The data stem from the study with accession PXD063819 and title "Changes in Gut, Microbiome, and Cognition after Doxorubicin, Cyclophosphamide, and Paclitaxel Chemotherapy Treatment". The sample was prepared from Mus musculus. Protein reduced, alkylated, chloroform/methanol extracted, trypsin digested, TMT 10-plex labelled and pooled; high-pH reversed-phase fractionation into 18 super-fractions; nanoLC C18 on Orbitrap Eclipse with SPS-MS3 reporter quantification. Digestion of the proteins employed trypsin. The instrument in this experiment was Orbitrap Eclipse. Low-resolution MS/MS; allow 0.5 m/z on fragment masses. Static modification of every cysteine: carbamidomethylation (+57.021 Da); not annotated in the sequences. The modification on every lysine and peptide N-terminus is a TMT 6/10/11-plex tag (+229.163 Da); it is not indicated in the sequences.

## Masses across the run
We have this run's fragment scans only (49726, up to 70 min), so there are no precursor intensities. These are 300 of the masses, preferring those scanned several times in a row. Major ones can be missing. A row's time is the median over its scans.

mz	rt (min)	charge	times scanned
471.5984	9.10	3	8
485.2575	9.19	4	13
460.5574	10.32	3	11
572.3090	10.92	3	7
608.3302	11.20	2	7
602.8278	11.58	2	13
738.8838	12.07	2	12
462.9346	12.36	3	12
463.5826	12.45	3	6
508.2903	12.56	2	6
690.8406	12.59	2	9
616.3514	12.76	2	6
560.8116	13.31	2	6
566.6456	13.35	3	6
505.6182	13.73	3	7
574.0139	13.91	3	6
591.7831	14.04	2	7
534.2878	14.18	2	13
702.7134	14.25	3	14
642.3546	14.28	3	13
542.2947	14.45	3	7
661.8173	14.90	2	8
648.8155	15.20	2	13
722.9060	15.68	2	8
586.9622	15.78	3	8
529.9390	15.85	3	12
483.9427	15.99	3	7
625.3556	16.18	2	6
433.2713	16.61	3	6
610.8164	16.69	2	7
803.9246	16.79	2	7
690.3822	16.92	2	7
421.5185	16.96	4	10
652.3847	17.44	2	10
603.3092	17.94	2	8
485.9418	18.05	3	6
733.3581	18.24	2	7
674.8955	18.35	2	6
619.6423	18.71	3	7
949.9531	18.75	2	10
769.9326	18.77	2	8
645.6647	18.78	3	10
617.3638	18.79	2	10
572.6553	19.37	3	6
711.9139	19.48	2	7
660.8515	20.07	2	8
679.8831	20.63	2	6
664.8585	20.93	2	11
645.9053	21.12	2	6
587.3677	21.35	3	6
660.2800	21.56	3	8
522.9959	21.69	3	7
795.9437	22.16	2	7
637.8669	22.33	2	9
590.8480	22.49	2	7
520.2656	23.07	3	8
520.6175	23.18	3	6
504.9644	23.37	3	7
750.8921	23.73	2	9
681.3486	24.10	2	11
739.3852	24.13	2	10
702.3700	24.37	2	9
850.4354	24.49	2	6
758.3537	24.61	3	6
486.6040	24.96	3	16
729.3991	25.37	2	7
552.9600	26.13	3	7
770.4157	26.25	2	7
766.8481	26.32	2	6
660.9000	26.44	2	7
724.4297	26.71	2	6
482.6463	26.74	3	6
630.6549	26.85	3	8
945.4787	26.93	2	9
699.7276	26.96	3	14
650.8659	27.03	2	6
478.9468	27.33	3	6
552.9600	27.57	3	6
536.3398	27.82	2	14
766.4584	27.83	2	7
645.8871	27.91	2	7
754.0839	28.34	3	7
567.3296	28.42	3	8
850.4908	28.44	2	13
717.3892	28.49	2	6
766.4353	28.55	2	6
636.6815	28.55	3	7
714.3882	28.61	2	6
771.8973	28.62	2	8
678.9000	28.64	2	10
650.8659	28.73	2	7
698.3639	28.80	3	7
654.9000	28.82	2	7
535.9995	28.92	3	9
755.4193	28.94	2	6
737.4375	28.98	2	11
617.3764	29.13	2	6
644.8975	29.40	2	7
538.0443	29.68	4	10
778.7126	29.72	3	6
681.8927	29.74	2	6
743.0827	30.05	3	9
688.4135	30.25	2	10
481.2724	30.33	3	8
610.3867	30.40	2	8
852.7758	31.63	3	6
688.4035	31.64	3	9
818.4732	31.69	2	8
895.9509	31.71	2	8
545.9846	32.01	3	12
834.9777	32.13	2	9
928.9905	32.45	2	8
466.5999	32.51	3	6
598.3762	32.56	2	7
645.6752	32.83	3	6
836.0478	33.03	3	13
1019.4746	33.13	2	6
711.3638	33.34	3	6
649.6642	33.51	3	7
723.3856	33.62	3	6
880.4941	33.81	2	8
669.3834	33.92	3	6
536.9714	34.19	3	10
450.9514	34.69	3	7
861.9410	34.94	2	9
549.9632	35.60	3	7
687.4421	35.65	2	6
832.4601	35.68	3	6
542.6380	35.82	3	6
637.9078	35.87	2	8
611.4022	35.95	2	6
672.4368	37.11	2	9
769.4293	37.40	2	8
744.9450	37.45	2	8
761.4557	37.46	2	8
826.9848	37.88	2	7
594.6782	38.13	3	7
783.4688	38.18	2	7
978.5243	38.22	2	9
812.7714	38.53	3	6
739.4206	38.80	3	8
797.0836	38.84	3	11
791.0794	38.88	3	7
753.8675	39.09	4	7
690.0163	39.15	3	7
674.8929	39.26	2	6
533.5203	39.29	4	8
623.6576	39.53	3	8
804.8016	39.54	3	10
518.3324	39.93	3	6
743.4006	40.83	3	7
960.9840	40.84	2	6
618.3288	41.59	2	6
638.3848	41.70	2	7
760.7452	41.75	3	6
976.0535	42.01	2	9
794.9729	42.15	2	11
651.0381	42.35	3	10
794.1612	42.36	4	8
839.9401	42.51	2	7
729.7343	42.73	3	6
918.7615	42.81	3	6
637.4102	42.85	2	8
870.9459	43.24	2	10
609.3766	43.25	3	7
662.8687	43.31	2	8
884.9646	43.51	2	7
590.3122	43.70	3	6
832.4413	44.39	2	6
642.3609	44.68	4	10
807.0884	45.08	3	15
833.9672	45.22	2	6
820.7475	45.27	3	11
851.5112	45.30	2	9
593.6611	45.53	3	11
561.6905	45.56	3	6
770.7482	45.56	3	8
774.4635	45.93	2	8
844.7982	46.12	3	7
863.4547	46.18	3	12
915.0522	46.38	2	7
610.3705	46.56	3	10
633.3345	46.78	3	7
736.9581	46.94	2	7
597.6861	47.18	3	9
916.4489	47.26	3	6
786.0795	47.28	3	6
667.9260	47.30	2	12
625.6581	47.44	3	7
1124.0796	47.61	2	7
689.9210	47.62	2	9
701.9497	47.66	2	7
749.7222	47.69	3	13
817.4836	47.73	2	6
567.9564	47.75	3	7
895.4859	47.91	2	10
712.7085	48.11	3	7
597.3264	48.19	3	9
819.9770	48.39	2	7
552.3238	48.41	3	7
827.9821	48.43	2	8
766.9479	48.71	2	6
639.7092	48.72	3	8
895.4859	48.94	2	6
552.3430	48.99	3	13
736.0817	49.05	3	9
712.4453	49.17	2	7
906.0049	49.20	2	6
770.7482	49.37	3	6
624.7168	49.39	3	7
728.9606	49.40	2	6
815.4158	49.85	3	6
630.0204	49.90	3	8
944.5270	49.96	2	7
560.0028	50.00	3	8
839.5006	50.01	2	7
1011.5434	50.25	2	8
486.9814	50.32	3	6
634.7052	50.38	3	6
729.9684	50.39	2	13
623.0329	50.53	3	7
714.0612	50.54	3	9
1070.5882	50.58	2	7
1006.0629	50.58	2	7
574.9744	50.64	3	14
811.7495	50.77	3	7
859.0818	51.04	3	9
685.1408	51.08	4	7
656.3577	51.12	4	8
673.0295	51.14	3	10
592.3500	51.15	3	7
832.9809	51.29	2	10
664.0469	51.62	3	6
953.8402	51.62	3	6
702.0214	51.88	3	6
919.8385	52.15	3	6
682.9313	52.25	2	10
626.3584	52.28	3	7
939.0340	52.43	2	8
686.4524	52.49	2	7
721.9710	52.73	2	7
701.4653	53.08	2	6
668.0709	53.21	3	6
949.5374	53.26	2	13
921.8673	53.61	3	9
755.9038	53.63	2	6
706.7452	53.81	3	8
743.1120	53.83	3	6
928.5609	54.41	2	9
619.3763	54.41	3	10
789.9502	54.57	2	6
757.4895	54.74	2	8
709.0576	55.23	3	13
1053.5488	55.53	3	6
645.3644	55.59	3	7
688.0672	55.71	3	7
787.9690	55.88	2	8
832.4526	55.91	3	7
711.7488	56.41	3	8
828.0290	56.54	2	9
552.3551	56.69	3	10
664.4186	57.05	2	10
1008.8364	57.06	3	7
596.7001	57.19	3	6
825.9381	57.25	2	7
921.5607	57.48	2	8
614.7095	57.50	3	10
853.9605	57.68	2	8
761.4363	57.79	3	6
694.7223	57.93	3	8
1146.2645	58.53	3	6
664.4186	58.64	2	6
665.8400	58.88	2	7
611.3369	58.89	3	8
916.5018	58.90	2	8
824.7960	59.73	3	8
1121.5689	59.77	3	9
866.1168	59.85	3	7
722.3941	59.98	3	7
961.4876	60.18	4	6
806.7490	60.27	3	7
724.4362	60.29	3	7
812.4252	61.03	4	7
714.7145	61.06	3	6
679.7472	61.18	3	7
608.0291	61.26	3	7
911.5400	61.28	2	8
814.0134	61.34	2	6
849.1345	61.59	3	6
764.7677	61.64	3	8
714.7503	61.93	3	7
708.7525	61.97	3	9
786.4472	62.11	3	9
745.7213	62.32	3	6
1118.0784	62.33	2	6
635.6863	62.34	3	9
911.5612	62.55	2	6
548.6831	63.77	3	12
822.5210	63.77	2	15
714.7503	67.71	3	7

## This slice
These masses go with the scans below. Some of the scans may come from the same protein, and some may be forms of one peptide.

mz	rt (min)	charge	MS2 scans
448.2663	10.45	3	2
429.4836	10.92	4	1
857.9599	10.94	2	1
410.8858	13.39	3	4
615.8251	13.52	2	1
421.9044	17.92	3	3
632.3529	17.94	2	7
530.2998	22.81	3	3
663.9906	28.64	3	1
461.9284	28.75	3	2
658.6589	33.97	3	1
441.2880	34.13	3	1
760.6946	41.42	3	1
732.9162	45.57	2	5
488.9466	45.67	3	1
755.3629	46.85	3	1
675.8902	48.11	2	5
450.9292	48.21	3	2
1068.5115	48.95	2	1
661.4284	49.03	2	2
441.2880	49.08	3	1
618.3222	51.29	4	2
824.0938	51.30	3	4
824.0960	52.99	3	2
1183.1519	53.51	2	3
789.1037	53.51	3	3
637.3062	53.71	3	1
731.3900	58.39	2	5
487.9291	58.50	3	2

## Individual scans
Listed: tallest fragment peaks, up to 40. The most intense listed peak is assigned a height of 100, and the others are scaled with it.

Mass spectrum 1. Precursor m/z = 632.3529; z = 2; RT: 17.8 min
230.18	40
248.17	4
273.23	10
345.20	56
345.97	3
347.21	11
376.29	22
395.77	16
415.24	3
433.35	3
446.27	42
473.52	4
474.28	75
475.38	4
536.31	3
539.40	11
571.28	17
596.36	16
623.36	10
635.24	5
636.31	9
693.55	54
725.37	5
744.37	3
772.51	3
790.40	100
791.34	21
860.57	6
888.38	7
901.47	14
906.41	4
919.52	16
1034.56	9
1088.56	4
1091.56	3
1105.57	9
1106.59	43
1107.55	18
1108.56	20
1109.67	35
Possible sequences:
1. DEPPGYK 0.99
Source protein: Sucrase-isomaltase, intestinal (Mgam, A0A571BF69)
Annotation: 345.20 b1 | 347.21 y4++ | 376.29 y1 | 395.77 y5++ | 446.27 a2 | 474.28 b2 | 475.38 b2 13C | 539.40 y2 | 571.28 b3 | 596.36 y3 | 623.36 precursor-H2O++ | 693.55 y4 | 725.37 b5 | 772.51 y5-H2O | 790.40 y5 | 791.34 y5 13C | 888.38 b6 | 901.47 y6-H2O | 919.52 y6

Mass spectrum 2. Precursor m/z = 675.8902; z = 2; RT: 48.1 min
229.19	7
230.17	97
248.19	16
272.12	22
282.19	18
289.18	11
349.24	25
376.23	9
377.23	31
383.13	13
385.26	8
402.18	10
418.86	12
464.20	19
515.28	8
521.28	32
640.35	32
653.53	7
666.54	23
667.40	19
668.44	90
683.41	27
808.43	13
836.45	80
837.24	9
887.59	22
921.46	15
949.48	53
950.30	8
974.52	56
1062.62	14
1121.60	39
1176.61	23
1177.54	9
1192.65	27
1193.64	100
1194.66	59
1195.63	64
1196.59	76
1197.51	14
Possible sequences:
1. FSGFPALINR 0.99
Source protein: Sucrase-isomaltase, intestinal (Mgam, A0A571BF69)
Annotation: 272.12 y2-NH3 | 289.18 y2 | 349.24 a1 | 377.23 b1 | 385.26 y3-NH3 | 402.18 y3 | 464.20 b2 | 515.28 y4 | 521.28 b3 | 640.35 a4 | 668.44 b4 | 683.41 y6 | 808.43 a6 | 836.45 b6 | 887.59 y8 | 949.48 b7 | 950.30 b7 13C | 974.52 y9 | 1062.62 b8 | 1176.61 b9 | 1177.54 b9 13C

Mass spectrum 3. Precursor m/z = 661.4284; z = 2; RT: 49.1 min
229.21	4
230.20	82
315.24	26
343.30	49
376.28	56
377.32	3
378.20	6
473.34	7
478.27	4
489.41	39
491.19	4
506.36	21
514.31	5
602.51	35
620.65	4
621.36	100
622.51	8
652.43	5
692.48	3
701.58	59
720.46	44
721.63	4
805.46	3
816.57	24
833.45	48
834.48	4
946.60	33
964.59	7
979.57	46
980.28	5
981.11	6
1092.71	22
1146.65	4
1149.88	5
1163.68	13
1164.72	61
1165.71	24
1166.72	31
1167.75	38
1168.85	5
Possible sequences:
1. LYDVLIK 0.99
Source protein: Sucrase-isomaltase, intestinal (Mgam, A0A571BF69)
Annotation: 315.24 a1 | 343.30 b1 | 376.28 y1 | 377.32 y1 13C | 478.27 a2 | 489.41 y2 | 506.36 b2 | 602.51 y3 | 621.36 b3 | 622.51 b3 13C | 652.43 precursor-H2O++ | 692.48 a4 | 701.58 y4 | 720.46 b4 | 721.63 b4 13C | 805.46 a5 | 816.57 y5 | 833.45 b5 | 834.48 b5 13C | 946.60 b6 | 979.57 y6

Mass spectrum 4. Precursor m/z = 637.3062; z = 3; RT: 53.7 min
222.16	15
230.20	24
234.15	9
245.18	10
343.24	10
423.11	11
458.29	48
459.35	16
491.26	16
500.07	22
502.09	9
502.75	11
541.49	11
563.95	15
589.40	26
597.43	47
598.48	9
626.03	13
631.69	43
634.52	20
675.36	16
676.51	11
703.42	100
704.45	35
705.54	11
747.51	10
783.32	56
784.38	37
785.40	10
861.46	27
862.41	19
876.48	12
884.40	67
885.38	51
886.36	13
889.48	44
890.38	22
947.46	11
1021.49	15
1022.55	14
Possible sequences:
1. IDMNWHTWGMFSR 0.99
Source protein: Sucrase-isomaltase, intestinal (Mgam, A0A571BF69)
Annotation: 245.18 y2-NH3 | 343.24 b1 | 458.29 b2 | 459.35 b2 13C | 589.40 b3 | 597.43 y5 | 598.48 y5 13C | 631.69 precursor-H2O+++ | 675.36 a4 | 703.42 b4 | 704.45 b4 13C | 783.32 y6 | 861.46 a5 | 884.40 y7 | 889.48 b5 | 890.38 b5 13C | 1021.49 y8

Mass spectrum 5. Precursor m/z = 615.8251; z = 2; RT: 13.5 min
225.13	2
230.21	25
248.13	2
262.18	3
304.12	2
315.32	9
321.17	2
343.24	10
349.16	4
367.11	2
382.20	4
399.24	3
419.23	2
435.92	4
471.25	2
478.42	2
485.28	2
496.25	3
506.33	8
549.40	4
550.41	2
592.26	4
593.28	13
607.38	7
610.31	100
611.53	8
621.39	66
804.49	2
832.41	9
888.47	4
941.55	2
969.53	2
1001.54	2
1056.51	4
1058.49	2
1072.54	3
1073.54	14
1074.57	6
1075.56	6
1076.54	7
Possible sequences:
1. IYDPNHSR 0.99
Source protein: Sucrase-isomaltase, intestinal (Mgam, A0A571BF69)
Annotation: 262.18 y2 | 315.32 a1 | 343.24 b1 | 382.20 y3-NH3 | 399.24 y3 | 478.42 a2 | 496.25 y4-NH3 | 506.33 b2 | 592.26 y5-H2O | 593.28 a3 or y5-NH3 | 610.31 y5 | 621.39 b3 | 804.49 a5 | 832.41 b5 | 888.47 y7 | 969.53 b6 | 1056.51 b7

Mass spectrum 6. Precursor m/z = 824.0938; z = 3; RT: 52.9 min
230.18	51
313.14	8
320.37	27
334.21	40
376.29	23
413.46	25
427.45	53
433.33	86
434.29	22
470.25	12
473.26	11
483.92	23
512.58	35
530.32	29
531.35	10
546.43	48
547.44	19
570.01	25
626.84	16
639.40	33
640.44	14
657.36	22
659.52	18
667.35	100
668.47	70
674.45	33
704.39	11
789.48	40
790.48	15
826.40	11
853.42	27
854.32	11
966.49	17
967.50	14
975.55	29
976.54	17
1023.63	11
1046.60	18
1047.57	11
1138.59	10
Possible sequences:
1. WGGHWLGDNTAAWDQLGK 0.99
Source protein: Sucrase-isomaltase, intestinal (Mgam, A0A571BF69)
Annotation: 334.21 b4++ | 376.29 y1 | 427.45 b5++ | 433.33 y2 | 434.29 y2 13C | 473.26 b2 | 483.92 b6++ | 512.58 b7++ | 530.32 b3 | 531.35 b3 13C | 546.43 y3 | 547.44 y3 13C | 570.01 b8++ | 626.84 b9++ | 639.40 a4 | 667.35 b4 | 674.45 y4 | 789.48 y5 | 790.48 y5 13C | 853.42 b5 | 854.32 b5 13C | 966.49 b6 | 975.55 y6 | 976.54 y6 13C | 1023.63 b7 | 1046.60 y7 | 1047.57 y7 13C | 1138.59 b8

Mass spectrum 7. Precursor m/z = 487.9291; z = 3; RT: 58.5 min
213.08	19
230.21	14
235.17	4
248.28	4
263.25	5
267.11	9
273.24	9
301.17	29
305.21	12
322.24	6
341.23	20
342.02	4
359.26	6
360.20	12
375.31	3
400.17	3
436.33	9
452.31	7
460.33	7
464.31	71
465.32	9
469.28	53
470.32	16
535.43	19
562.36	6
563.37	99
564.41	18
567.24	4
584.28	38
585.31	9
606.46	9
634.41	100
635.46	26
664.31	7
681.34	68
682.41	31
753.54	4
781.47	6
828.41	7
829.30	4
Possible sequences:
1. AYVAFPDFFR 0.99
Source protein: Sucrase-isomaltase, intestinal (Mgam, A0A571BF69)
Annotation: 235.17 y3++ | 273.24 a1 | 301.17 b1 | 305.21 y2-NH3 | 322.24 y2 | 341.23 y5++ | 436.33 a2 | 452.31 y3-NH3 | 464.31 b2 | 465.32 b2 13C | 469.28 y3 | 470.32 y3 13C | 535.43 a3 | 563.37 b3 | 564.41 b3 13C | 567.24 y4-NH3 | 584.28 y4 | 585.31 y4 13C | 606.46 a4 | 634.41 b4 | 635.46 b4 13C | 664.31 y5-NH3 | 681.34 y5 | 682.41 y5 13C | 781.47 b5 | 828.41 y6 | 829.30 y6 13C

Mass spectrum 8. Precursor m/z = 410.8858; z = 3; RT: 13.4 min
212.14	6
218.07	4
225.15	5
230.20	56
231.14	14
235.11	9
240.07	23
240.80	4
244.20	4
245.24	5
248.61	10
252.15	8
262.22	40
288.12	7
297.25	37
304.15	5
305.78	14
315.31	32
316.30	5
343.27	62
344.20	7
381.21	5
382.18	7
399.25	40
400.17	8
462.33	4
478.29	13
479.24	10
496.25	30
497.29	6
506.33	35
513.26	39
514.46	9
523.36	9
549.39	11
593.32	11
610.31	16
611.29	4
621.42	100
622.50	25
Same neutral mass as scan 5, in a different charge state and at about the same time. Shared peaks include that scan's b1, b2, b3, y2, y3 and y5.
Possible sequences:
1. IYDPNHSR 0.99
Source protein: Sucrase-isomaltase, intestinal (Mgam, A0A571BF69)
Annotation: 244.20 y2-H2O | 262.22 y2 | 305.78 y5++ | 315.31 a1 | 343.27 b1 | 381.21 y3-H2O | 382.18 y3-NH3 | 399.25 y3 | 400.17 y3 13C | 478.29 a2 | 496.25 y4-NH3 | 497.29 y4-NH3 13C | 506.33 b2 | 513.26 y4 | 514.46 y4 13C | 593.32 a3 or y5-NH3 | 610.31 y5 | 611.29 y5 13C | 621.42 b3 | 622.50 b3 13C

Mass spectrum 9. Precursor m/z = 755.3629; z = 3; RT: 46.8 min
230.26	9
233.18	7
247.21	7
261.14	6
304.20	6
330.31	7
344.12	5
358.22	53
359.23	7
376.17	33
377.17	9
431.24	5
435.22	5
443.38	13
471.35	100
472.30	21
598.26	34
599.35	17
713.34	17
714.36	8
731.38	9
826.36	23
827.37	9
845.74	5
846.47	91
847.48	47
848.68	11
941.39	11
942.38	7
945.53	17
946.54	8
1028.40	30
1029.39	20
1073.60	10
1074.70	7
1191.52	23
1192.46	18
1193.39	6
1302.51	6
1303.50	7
Possible sequences:
1. QIPYDVQYSDIDYMER 0.99
Source protein: Sucrase-isomaltase, intestinal (Mgam, A0A571BF69)
Annotation: 304.20 y2 | 330.31 a1 | 358.22 b1 | 359.23 b1 13C | 435.22 y3 | 443.38 a2 | 471.35 b2 | 472.30 b2 13C | 598.26 y4 | 599.35 y4 13C | 713.34 y5 | 731.38 b4 | 826.36 y6 | 827.37 y6 13C | 846.47 b5 | 847.48 b5 13C | 941.39 y7 | 942.38 y7 13C | 945.53 b6 | 946.54 b6 13C | 1028.40 y8 | 1029.39 y8 13C | 1073.60 b7 | 1074.70 b7 13C | 1191.52 y9 | 1192.46 y9 13C | 1302.51 y10-NH3

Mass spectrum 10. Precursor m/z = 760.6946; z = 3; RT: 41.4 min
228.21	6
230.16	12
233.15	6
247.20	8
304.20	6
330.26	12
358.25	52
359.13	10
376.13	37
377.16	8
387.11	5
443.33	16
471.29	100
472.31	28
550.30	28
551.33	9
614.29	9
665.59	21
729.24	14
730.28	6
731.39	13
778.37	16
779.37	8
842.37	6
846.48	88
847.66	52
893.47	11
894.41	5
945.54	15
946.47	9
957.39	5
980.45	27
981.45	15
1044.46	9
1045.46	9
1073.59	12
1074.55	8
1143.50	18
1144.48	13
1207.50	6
Relative to scan 9, this peptide measures about 16.00 Da heavier. Recurring here: scan 9's b1, b2, b4, b5, b6, b7 and y2. Moved by the same mass: scan 9's y4 to 614.29, y5 to 729.24, y6 to 842.37, y7 to 957.39, y8 to 1044.46.
Possible sequences:
1. QIPYDVQYSDIDYM(ox)ER 0.99
Source protein: Sucrase-isomaltase, intestinal (Mgam, A0A571BF69)
Annotation: 304.20 y2 | 330.26 a1 | 358.25 b1 | 359.13 b1 13C | 443.33 a2 | 471.29 b2 | 472.31 b2 13C | 550.30 b3-H2O | 614.29 y4 | 729.24 y5 | 730.28 y5 13C | 731.39 b4 | 842.37 y6 | 846.48 b5 | 847.66 b5 13C | 945.54 b6 | 946.47 b6 13C | 957.39 y7 | 980.45 b14-H2O++ or b14-NH3++ | 1044.46 y8 | 1073.59 b7 | 1074.55 b7 13C | 1207.50 y9

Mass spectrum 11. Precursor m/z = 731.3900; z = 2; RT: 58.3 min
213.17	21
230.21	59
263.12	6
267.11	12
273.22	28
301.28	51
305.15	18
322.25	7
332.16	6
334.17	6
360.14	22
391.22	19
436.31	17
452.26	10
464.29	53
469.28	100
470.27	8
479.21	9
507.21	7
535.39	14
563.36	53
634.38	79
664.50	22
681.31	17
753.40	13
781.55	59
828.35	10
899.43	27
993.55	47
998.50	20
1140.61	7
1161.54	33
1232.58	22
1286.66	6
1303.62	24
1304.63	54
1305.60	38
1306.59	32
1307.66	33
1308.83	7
Same neutral mass as scan 7, at another charge and at about the same time. Shared peaks include scan 7's b2, b3, b4, b5, y2, y3, y5 and y6.
Possible sequences:
1. AYVAFPDFFR 0.99
Source protein: Sucrase-isomaltase, intestinal (Mgam, A0A571BF69)
Annotation: 273.22 a1 | 301.28 b1 | 305.15 y2-NH3 | 322.25 y2 | 332.16 y5-H2O++ | 436.31 a2 | 452.26 y3-NH3 | 464.29 b2 | 469.28 y3 | 470.27 y3 13C | 535.39 a3 | 563.36 b3 | 634.38 b4 | 681.31 y5 | 753.40 a5 | 781.55 b5 | 828.35 y6 | 899.43 y7 | 993.55 b7 | 998.50 y8 | 1140.61 b8 | 1161.54 y9

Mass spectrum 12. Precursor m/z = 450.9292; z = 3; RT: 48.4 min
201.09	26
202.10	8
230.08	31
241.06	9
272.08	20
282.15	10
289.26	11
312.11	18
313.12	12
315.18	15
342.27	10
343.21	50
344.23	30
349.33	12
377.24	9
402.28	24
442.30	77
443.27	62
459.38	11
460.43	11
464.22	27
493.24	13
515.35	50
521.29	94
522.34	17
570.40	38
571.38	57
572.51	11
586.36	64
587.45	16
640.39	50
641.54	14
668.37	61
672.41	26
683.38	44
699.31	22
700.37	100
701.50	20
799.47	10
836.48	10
The same neutral mass as scan 2, in a different charge state and at about the same time. Recurring here: that scan's b2, b3, b4, b6, y2, y3, y4 and y6.
Possible sequences:
1. FSGFPALINR 0.99
Source protein: Sucrase-isomaltase, intestinal (Mgam, A0A571BF69)
Annotation: 289.26 y2 | 342.27 y6++ | 349.33 a1 | 377.24 b1 | 402.28 y3 | 464.22 b2 | 493.24 a3 | 515.35 y4 | 521.29 b3 | 522.34 b3 13C | 586.36 y5 | 587.45 y5 13C | 668.37 b4 | 683.38 y6 | 836.48 b6

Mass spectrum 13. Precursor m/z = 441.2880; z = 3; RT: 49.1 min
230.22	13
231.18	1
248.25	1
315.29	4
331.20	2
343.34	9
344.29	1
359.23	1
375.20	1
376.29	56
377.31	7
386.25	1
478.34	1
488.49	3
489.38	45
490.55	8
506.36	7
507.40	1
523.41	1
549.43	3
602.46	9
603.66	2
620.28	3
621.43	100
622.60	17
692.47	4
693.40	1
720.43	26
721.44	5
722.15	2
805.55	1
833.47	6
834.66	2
The same neutral mass as scan 3, at another charge and at about the same time. Shared peaks include that scan's b1, b2, b3, b4, b5, y1, y2 and y3.
Possible sequences:
1. LYDVLIK 0.99
Source protein: Sucrase-isomaltase, intestinal (Mgam, A0A571BF69)
Annotation: 315.29 a1 | 343.34 b1 | 376.29 y1 | 377.31 y1 13C | 489.38 y2 | 506.36 b2 | 507.40 b2 13C | 602.46 y3 | 603.66 y3 13C | 621.43 b3 | 622.60 b3 13C | 692.47 a4 | 720.43 b4 | 721.44 b4 13C | 833.47 b5 | 834.66 b5 13C

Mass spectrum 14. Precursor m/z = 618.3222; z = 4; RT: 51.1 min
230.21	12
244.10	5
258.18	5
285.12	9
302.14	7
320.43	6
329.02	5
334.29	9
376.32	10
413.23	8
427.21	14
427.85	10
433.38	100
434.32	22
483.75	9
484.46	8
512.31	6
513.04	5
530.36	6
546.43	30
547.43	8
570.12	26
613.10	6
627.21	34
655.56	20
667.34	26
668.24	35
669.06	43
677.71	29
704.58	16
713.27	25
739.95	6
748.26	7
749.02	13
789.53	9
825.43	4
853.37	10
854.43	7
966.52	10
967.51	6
Same neutral mass as scan 6, in a different charge state, but 2 min earlier. Shared peaks include that scan's b6, b6++, b8++, b9++, y1, y2, y3 and y5.
Possible sequences:
1. WGGHWLGDNTAAWDQLGK 0.99
Source protein: Sucrase-isomaltase, intestinal (Mgam, A0A571BF69)
Annotation: 334.29 b4++ | 376.32 y1 | 427.21 b5++ | 433.38 y2 | 434.32 y2 13C | 483.75 b6++ | 530.36 b3 | 546.43 y3 | 547.43 y3 13C | 570.12 b8++ | 627.21 b9++ | 667.34 b4 or y10++ | 668.24 b10-H2O++ | 677.71 b10++ | 713.27 b11++ | 748.26 b12++ | 789.53 y5 | 825.43 a5 | 853.37 b5 | 966.52 b6 | 967.51 b6 13C

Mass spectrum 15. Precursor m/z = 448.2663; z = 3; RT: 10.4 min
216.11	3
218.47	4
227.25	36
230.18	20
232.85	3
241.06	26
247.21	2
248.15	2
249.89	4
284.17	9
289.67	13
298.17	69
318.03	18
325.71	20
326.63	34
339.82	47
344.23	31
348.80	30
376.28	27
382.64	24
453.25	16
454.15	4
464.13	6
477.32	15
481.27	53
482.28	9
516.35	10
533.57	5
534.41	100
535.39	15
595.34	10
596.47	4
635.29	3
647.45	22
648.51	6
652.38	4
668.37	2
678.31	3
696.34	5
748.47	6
Possible sequences:
1. NHNTIGTK 0.99
Source protein: Sucrase-isomaltase, intestinal (Mgam, A0A571BF69)
Annotation: 241.06 b2++ | 298.17 b3++ | 339.82 b4-H2O++ | 344.23 b1 | 348.80 b4++ | 376.28 y1 | 453.25 a2 | 477.32 y2 | 481.27 b2 | 482.28 b2 13C | 516.35 y3-H2O | 534.41 y3 | 535.39 y3 13C | 595.34 b3 | 596.47 b3 13C | 647.45 y4 | 648.51 y4 13C | 696.34 b4 | 748.47 y5

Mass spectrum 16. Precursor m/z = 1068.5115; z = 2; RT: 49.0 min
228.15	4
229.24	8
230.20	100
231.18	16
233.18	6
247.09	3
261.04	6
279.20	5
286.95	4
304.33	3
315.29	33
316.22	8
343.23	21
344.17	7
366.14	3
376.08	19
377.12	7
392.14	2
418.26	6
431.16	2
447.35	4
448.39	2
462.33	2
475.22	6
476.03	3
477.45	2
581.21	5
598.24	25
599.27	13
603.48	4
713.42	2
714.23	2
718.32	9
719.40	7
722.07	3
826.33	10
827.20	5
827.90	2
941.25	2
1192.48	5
Compared with scan 9, the neutral mass is about 128.06 Da lighter. Recurring here: scan 9's y2, y4, y5 and y6. Moved by the same mass: scan 9's b2 to 343.23 (b1 here), b4 to 603.48 (b3 here), b5 to 718.32 (b4 here).
Possible sequences:
1. IPYDVQYSDIDYMER 0.99
Source protein: Sucrase-isomaltase, intestinal (Mgam, A0A571BF69)
Annotation: 304.33 y2 | 315.29 a1 | 343.23 b1 | 418.26 y3-NH3 | 581.21 y4-NH3 | 598.24 y4 | 603.48 b3 | 713.42 y5 | 718.32 b4 | 826.33 y6 | 827.20 y6 13C

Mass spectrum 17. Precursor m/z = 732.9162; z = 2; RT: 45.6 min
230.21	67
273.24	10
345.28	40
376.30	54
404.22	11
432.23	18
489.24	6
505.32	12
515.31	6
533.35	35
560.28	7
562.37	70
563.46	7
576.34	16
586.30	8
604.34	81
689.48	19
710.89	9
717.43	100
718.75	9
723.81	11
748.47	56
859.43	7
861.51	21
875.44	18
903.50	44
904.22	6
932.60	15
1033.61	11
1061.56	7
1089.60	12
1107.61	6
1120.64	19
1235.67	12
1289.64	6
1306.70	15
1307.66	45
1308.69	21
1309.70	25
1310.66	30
Possible sequences:
1. DSTALWWK 0.99
Source protein: Sucrase-isomaltase, intestinal (Mgam, A0A571BF69)
Annotation: 345.28 b1 | 376.30 y1 | 404.22 a2 | 432.23 b2 | 505.32 a3 | 515.31 b3-H2O | 533.35 b3 | 562.37 y2 | 563.46 y2 13C | 576.34 a4 | 586.30 b4-H2O | 604.34 b4 | 689.48 a5 | 717.43 b5 | 723.81 precursor-H2O++ | 748.47 y3 | 861.51 y4 | 903.50 b6 | 932.60 y5 | 1033.61 y6 | 1061.56 a7 | 1089.60 b7 | 1120.64 y7

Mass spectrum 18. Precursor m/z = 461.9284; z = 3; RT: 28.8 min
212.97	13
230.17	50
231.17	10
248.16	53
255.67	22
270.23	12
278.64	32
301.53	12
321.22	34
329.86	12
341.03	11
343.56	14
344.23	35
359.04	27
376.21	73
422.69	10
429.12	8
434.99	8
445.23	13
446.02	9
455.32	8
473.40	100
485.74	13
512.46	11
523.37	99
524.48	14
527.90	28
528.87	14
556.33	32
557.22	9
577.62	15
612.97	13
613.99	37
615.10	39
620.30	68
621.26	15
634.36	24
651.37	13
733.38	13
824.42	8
Possible sequences:
1. NEM(ox)LQFK 0.99
Source protein: Sucrase-isomaltase, intestinal (Mgam, A0A571BF69)
Annotation: 344.23 b1 | 376.21 y1 | 445.23 a2 | 473.40 b2 | 523.37 y2 | 524.48 y2 13C | 620.30 b3 | 621.26 b3 13C | 634.36 y3-NH3 | 651.37 y3 | 733.38 b4

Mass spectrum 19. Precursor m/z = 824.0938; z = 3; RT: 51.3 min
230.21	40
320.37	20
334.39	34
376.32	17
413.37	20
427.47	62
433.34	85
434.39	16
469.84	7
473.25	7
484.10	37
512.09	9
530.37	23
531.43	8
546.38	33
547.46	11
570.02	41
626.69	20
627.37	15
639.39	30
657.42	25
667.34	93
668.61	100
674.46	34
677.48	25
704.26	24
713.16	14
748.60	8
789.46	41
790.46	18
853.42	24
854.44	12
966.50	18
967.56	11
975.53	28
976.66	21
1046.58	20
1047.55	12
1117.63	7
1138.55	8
Same precursor as scan 6, but 2 min earlier. The peaks in common include that scan's b9++, y1, y2, y3, y4, y5, y6 and y7.
Possible sequences:
1. WGGHWLGDNTAAWDQLGK 0.99
Source protein: Sucrase-isomaltase, intestinal (Mgam, A0A571BF69)
Annotation: 334.39 b4++ | 376.32 y1 | 427.47 b5++ | 433.34 y2 | 434.39 y2 13C | 473.25 b2 | 484.10 b6++ | 530.37 b3 | 531.43 b3 13C | 546.38 y3 | 547.46 y3 13C | 570.02 b8++ | 626.69 b9++ | 639.39 a4 | 657.42 y4-NH3 | 667.34 b4 | 674.46 y4 | 677.48 b10++ | 713.16 b11++ | 748.60 b12++ | 789.46 y5 | 790.46 y5 13C | 853.42 b5 | 854.44 b5 13C | 966.50 b6 | 967.56 b6 13C | 975.53 y6 | 976.66 y6 13C | 1046.58 y7 | 1047.55 y7 13C | 1117.63 y8 | 1138.55 b8

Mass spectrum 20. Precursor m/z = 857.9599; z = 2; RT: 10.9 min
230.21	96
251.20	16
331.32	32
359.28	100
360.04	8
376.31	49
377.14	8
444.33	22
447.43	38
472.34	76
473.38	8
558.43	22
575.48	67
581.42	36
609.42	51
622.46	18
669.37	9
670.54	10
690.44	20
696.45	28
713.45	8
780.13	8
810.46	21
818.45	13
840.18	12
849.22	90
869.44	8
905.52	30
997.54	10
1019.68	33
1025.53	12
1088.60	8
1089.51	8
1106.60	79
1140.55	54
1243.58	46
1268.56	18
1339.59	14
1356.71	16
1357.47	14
Possible sequences:
1. ELHSNSQDQAK 0.99
Source protein: Sucrase-isomaltase, intestinal (Mgam, A0A571BF69)
Annotation: 331.32 a1 | 359.28 b1 | 376.31 y1 | 377.14 y1 13C | 444.33 a2 | 447.43 y2 | 472.34 b2 | 473.38 b2 13C | 558.43 y3-NH3 | 575.48 y3 | 581.42 a3 | 609.42 b3 | 622.46 y9++ | 690.44 y4 | 696.45 b4 | 810.46 b5 | 818.45 y5 | 849.22 precursor-H2O++ | 905.52 y6 | 997.54 a7 | 1019.68 y7 | 1025.53 b7 | 1088.60 y8-H2O | 1106.60 y8 | 1140.55 b8 | 1243.58 y9 | 1268.56 b9 | 1339.59 b10 | 1356.71 y10

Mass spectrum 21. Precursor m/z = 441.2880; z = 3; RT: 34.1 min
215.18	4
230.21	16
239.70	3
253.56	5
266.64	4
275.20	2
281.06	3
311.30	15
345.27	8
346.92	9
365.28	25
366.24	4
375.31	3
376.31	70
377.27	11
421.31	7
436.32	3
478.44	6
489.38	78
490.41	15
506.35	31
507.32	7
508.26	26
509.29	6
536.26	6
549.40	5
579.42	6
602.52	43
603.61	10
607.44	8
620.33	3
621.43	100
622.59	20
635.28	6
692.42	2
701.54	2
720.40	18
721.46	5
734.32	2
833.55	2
The same precursor as scan 13, but 15 min earlier. The peaks in common include scan 13's b2, b3, b4, b5, y1, y2 and y3.
Possible sequences:
1. LYDVLIK 0.99
Source protein: Sucrase-isomaltase, intestinal (Mgam, A0A571BF69)
Annotation: 311.30 b3++ | 376.31 y1 | 377.27 y1 13C | 478.44 a2 | 489.38 y2 | 506.35 b2 | 507.32 b2 13C | 602.52 y3 | 603.61 y3 13C | 621.43 b3 | 622.59 b3 13C | 701.54 y4 | 720.40 b4 | 721.46 b4 13C | 833.55 b5

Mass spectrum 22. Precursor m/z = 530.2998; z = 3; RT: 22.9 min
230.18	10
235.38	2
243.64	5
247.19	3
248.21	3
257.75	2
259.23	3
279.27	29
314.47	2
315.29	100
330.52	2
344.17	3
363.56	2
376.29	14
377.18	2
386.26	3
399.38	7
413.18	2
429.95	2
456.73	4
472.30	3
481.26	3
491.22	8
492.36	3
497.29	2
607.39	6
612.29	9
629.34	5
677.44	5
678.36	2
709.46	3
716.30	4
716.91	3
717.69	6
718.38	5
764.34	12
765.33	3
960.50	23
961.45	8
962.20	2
Possible sequences:
1. RQDPVSWDK 0.99
Source protein: Sucrase-isomaltase, intestinal (Mgam, A0A571BF69)
Annotation: 257.75 b2++ | 315.29 b3++ | 376.29 y1 | 377.18 y1 13C | 386.26 b1 | 413.18 b5++ | 456.73 b6++ | 491.22 y2 | 492.36 y2 13C | 497.29 b2-NH3 | 607.39 b8++ | 612.29 b3-NH3 | 629.34 b3 | 677.44 y3 | 678.36 y3 13C | 764.34 y4 | 765.33 y4 13C | 960.50 y6 | 961.45 y6 13C

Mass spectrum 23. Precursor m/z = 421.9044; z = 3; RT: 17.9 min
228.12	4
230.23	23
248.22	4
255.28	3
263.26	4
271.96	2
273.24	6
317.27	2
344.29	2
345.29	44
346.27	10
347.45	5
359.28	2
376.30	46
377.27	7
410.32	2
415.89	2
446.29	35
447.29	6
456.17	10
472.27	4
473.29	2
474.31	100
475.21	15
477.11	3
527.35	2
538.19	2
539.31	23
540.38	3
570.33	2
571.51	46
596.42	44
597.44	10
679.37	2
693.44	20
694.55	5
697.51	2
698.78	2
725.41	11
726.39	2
The same neutral mass as scan 1, in a different charge state and at about the same time. Shared peaks include that scan's b1, b2, b3, b5, y1, y2, y3 and y4.
Possible sequences:
1. DEPPGYK 0.99
Source protein: Sucrase-isomaltase, intestinal (Mgam, A0A571BF69)
Annotation: 317.27 a1 | 345.29 b1 | 359.28 y1-NH3 | 376.30 y1 | 377.27 y1 13C | 446.29 a2 | 474.31 b2 | 475.21 b2 13C | 539.31 y2 | 540.38 y2 13C | 571.51 b3 | 596.42 y3 | 597.44 y3 13C | 693.44 y4 | 694.55 y4 13C | 725.41 b5 | 726.39 b5 13C

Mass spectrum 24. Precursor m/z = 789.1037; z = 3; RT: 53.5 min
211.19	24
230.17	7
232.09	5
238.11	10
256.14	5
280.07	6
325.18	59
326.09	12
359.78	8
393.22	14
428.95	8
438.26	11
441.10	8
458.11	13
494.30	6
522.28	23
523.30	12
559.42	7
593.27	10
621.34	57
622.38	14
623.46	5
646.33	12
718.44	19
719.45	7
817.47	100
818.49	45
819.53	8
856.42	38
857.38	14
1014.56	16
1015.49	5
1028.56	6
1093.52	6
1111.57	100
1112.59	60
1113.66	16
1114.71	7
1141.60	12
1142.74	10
Possible sequences:
1. YEVPVPLNIPSAPLSTPEGR 0.99
Source protein: Sucrase-isomaltase, intestinal (Mgam, A0A571BF69)
Annotation: 232.09 y2 | 280.07 y5++ | 359.78 b4++ | 393.22 b1 | 428.95 y8++ | 458.11 y4 | 494.30 a2 | 522.28 b2 | 559.42 y5 | 593.27 a3 | 621.34 b3 | 622.38 b3 13C | 646.33 y6 | 718.44 b4 | 719.45 b4 13C | 817.47 b5 | 818.49 b5 13C | 856.42 y8 | 857.38 y8 13C | 1014.56 y10 | 1015.49 y10 13C | 1093.52 y11-H2O | 1111.57 y11 | 1112.59 y11 13C | 1141.60 b8 | 1142.74 b8 13C

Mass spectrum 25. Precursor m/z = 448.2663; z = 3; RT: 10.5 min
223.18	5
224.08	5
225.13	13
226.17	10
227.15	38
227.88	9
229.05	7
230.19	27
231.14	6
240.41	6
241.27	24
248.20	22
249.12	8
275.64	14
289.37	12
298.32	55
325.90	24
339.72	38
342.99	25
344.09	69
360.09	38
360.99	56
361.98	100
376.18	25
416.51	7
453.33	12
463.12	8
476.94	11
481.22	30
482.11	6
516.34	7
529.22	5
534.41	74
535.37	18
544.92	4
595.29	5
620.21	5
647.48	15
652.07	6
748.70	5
Same precursor as scan 15 and at about the same time. Shared peaks include that scan's b1, b2, b2++, b3, b3++, y1, y3 and y4.
Possible sequences:
1. NHNTIGTK 0.99
Source protein: Sucrase-isomaltase, intestinal (Mgam, A0A571BF69)
Annotation: 241.27 b2++ | 298.32 b3++ | 339.72 b4-H2O++ | 344.09 b1 | 376.18 y1 | 453.33 a2 | 463.12 b2-H2O | 481.22 b2 | 482.11 b2 13C | 516.34 y3-H2O | 534.41 y3 | 535.37 y3 13C | 595.29 b3 | 647.48 y4

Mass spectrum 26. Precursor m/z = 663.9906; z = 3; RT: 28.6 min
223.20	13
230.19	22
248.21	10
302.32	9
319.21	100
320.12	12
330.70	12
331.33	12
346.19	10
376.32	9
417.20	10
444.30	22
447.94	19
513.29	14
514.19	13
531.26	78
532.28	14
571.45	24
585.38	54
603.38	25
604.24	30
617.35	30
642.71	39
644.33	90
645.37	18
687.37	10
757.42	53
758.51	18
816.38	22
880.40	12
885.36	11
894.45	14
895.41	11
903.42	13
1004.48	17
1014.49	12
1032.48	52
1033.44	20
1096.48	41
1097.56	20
Possible sequences:
1. TLCM(ox)ESEHILPDGSR 0.99
Source protein: Sucrase-isomaltase, intestinal (Mgam, A0A571BF69)
Annotation: 319.21 y3 | 331.33 b1 | 376.32 b4++ | 417.20 y4-NH3 | 444.30 b2 | 447.94 y8++ | 513.29 y5-H2O | 531.26 y5 | 532.28 y5 13C | 604.24 b3 | 617.35 b8++ | 644.33 y6 | 645.37 y6 13C | 757.42 y7 | 758.51 y7 13C | 880.40 b5 | 894.45 y8 | 895.41 y8 13C | 1096.48 b7 | 1097.56 b7 13C

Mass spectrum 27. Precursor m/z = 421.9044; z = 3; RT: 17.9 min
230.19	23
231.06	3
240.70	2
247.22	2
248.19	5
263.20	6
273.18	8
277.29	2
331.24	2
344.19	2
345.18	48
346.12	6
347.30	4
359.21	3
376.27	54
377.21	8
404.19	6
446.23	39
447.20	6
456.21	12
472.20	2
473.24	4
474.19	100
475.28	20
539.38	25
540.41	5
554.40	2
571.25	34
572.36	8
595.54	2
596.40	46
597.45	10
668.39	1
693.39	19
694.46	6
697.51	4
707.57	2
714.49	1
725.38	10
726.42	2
Same precursor as scan 23 and at about the same time. Recurring here: that scan's b1, b2, b3, b5, y1, y2, y3 and y4.
Possible sequences:
1. DEPPGYK 0.99
Source protein: Sucrase-isomaltase, intestinal (Mgam, A0A571BF69)
Annotation: 345.18 b1 | 359.21 y1-NH3 | 376.27 y1 | 377.21 y1 13C | 446.23 a2 | 456.21 b2-H2O | 474.19 b2 | 475.28 b2 13C | 539.38 y2 | 540.41 y2 13C | 571.25 b3 | 572.36 b3 13C | 596.40 y3 | 597.45 y3 13C | 668.39 b4 | 693.39 y4 | 694.46 y4 13C | 725.38 b5 | 726.42 b5 13C

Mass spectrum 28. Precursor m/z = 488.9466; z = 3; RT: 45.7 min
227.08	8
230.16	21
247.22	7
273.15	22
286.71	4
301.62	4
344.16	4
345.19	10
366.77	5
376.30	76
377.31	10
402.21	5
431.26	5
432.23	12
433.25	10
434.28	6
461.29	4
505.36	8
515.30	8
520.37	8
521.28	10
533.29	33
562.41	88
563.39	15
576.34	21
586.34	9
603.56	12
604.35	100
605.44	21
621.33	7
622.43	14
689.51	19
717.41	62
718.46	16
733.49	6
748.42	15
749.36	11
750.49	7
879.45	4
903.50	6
The same neutral mass as scan 17, at another charge and at about the same time. The peaks in common include that scan's b2, b3, b4, b5, b6, y1, y2 and y3.
Possible sequences:
1. DSTALWWK 0.99
Source protein: Sucrase-isomaltase, intestinal (Mgam, A0A571BF69)
Annotation: 345.19 b1 | 376.30 y1 | 377.31 y1 13C | 431.26 y4++ | 432.23 b2 | 505.36 a3 | 515.30 b3-H2O | 533.29 b3 | 562.41 y2 | 563.39 y2 13C | 586.34 b4-H2O | 604.35 b4 | 605.44 b4 13C | 717.41 b5 | 718.46 b5 13C | 748.42 y3 | 903.50 b6

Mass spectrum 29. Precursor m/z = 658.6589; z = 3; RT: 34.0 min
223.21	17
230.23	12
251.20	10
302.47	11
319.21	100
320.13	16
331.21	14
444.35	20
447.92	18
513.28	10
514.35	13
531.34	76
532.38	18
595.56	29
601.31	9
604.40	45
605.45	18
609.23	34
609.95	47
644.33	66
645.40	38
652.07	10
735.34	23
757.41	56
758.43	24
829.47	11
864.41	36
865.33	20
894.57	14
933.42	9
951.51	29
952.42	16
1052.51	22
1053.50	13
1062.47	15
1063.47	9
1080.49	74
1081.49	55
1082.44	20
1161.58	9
Compared with scan 26, this peptide measures about 16.00 Da lighter. Shared peaks include scan 26's b2, b3, y3, y5, y6, y7, y8 and y8++. Moved by the same mass, divided by the ion's charge: scan 26's b5 to 864.41, b7 to 1080.49, b8++ to 609.23.
Possible sequences:
1. TLCMESEHILPDGSR 0.99
Source protein: Sucrase-isomaltase, intestinal (Mgam, A0A571BF69)
Annotation: 319.21 y3 | 331.21 b1 | 444.35 b2 | 447.92 y8++ | 513.28 y5-H2O | 531.34 y5 | 532.38 y5 13C | 604.40 b3 | 605.45 b3 13C | 609.23 b8++ | 644.33 y6 | 735.34 b4 | 757.41 y7 | 758.43 y7 13C | 864.41 b5 | 865.33 b5 13C | 894.57 y8 | 933.42 b6-H2O | 951.51 b6 | 952.42 b6 13C | 1062.47 b7-H2O | 1063.47 b7-H2O 13C | 1080.49 b7 | 1081.49 b7 13C

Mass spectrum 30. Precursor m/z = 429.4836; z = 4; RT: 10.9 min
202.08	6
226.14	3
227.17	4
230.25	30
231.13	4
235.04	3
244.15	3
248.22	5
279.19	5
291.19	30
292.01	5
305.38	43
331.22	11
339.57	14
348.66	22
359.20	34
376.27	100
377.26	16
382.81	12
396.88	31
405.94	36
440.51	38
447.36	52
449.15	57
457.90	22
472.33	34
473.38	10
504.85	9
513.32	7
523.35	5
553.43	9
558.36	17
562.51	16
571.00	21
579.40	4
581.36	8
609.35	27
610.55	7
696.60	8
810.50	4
Same neutral mass as scan 20, in a different charge state and at about the same time. The peaks in common include that scan's b1, b2, b3, b5, y1 and y2.
Possible sequences:
1. ELHSNSQDQAK 0.99
Source protein: Sucrase-isomaltase, intestinal (Mgam, A0A571BF69)
Annotation: 305.38 b3++ | 331.22 a1 | 348.66 b4++ | 359.20 b1 | 376.27 y1 | 377.26 y1 13C | 396.88 b5-H2O++ | 405.94 b5++ | 447.36 y2 | 449.15 b6++ | 472.33 b2 | 473.38 b2 13C | 513.32 b7++ | 558.36 y3-NH3 | 571.00 b8++ | 581.36 a3 | 609.35 b3 | 810.50 b5

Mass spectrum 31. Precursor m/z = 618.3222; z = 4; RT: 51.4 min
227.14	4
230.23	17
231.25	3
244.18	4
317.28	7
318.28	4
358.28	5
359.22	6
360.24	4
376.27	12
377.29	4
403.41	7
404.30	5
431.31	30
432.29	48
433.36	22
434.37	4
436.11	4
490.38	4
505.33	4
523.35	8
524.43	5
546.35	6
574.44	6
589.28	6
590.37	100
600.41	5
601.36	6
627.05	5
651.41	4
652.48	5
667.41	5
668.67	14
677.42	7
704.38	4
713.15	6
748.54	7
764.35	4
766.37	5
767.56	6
Same precursor as scan 14 and at about the same time. The peaks in common include that scan's b10++, b12++, y1 and y3.
Possible sequences:
1. WGGHWLGDNTAAWDQLGK 0.90
Source protein: Sucrase-isomaltase, intestinal (Mgam, A0A571BF69)
Annotation: 376.27 y1 | 377.29 y1 13C | 546.35 y3 | 667.41 b4 | 677.42 b10++ | 748.54 b12++

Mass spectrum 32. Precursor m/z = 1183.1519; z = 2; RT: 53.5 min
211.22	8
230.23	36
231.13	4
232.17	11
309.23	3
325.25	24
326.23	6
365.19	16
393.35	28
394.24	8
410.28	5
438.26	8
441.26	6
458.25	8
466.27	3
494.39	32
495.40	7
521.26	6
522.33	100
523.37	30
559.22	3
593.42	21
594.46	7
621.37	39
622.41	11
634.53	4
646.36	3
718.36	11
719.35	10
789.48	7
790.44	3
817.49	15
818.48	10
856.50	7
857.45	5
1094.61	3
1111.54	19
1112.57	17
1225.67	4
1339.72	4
Same neutral mass as scan 24, at another charge and at about the same time. Shared peaks include scan 24's b4, b5, y2, y4, y5, y6, y8 and y11.
Possible sequences:
1. YEVPVPLNIPSAPLSTPEGR 0.99
Source protein: Sucrase-isomaltase, intestinal (Mgam, A0A571BF69)
Annotation: 232.17 y2 | 365.19 a1 | 393.35 b1 | 394.24 b1 13C | 441.26 y4-NH3 | 458.25 y4 | 494.39 a2 | 522.33 b2 | 523.37 b2 13C | 559.22 y5 | 593.42 a3 | 621.37 b3 | 622.41 b3 13C | 646.36 y6 | 718.36 b4 | 789.48 a5 | 817.49 b5 | 818.48 b5 13C | 856.50 y8 | 1094.61 y11-NH3 | 1111.54 y11

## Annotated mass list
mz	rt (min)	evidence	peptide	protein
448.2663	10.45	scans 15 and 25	NHNTIGTK	Mgam
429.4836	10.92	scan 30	ELHSNSQDQAK	Mgam
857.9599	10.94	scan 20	ELHSNSQDQAK	Mgam
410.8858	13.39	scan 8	IYDPNHSR	Mgam
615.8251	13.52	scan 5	IYDPNHSR	Mgam
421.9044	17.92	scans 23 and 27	DEPPGYK	Mgam
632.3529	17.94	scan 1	DEPPGYK	Mgam
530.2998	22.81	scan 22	RQDPVSWDK	Mgam
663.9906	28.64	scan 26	TLCM(ox)ESEHILPDGSR	Mgam
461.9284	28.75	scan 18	NEM(ox)LQFK	Mgam
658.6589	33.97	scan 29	TLCMESEHILPDGSR	Mgam
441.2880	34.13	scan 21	LYDVLIK	Mgam
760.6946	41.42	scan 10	QIPYDVQYSDIDYM(ox)ER	Mgam
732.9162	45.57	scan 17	DSTALWWK	Mgam
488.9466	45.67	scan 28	DSTALWWK	Mgam
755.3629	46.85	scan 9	QIPYDVQYSDIDYMER	Mgam
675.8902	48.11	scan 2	FSGFPALINR	Mgam
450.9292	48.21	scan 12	FSGFPALINR	Mgam
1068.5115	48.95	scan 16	IPYDVQYSDIDYMER	Mgam
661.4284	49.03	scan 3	LYDVLIK	Mgam
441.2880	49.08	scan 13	LYDVLIK	Mgam
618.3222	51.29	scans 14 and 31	WGGHWLGDNTAAWDQLGK	Mgam
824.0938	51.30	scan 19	WGGHWLGDNTAAWDQLGK	Mgam
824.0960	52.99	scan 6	WGGHWLGDNTAAWDQLGK	Mgam
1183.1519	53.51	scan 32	YEVPVPLNIPSAPLSTPEGR	Mgam
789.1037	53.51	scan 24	YEVPVPLNIPSAPLSTPEGR	Mgam
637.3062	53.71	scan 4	IDMNWHTWGMFSR	Mgam
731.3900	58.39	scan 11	AYVAFPDFFR	Mgam
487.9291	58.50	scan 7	AYVAFPDFFR	Mgam

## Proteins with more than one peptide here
- Scans 1, 2, 3, 4, 5, 6, 7, 8, 9, 10, 11, 12, 13, 14, 15, 16, 17, 18, 19, 20, 21, 22, 23, 24, 25, 26, 27, 28, 29, 30, 31 and 32: 16 peptides of Sucrase-isomaltase, intestinal (Mgam, A0A571BF69). These scans cover residues 1021-1062, 1118-1137, 1244-1259, 1269-1278, 1352-1369, 1374-1384, 1435-1449, 1493-1510 and 1557-1573 of its 3616 residues.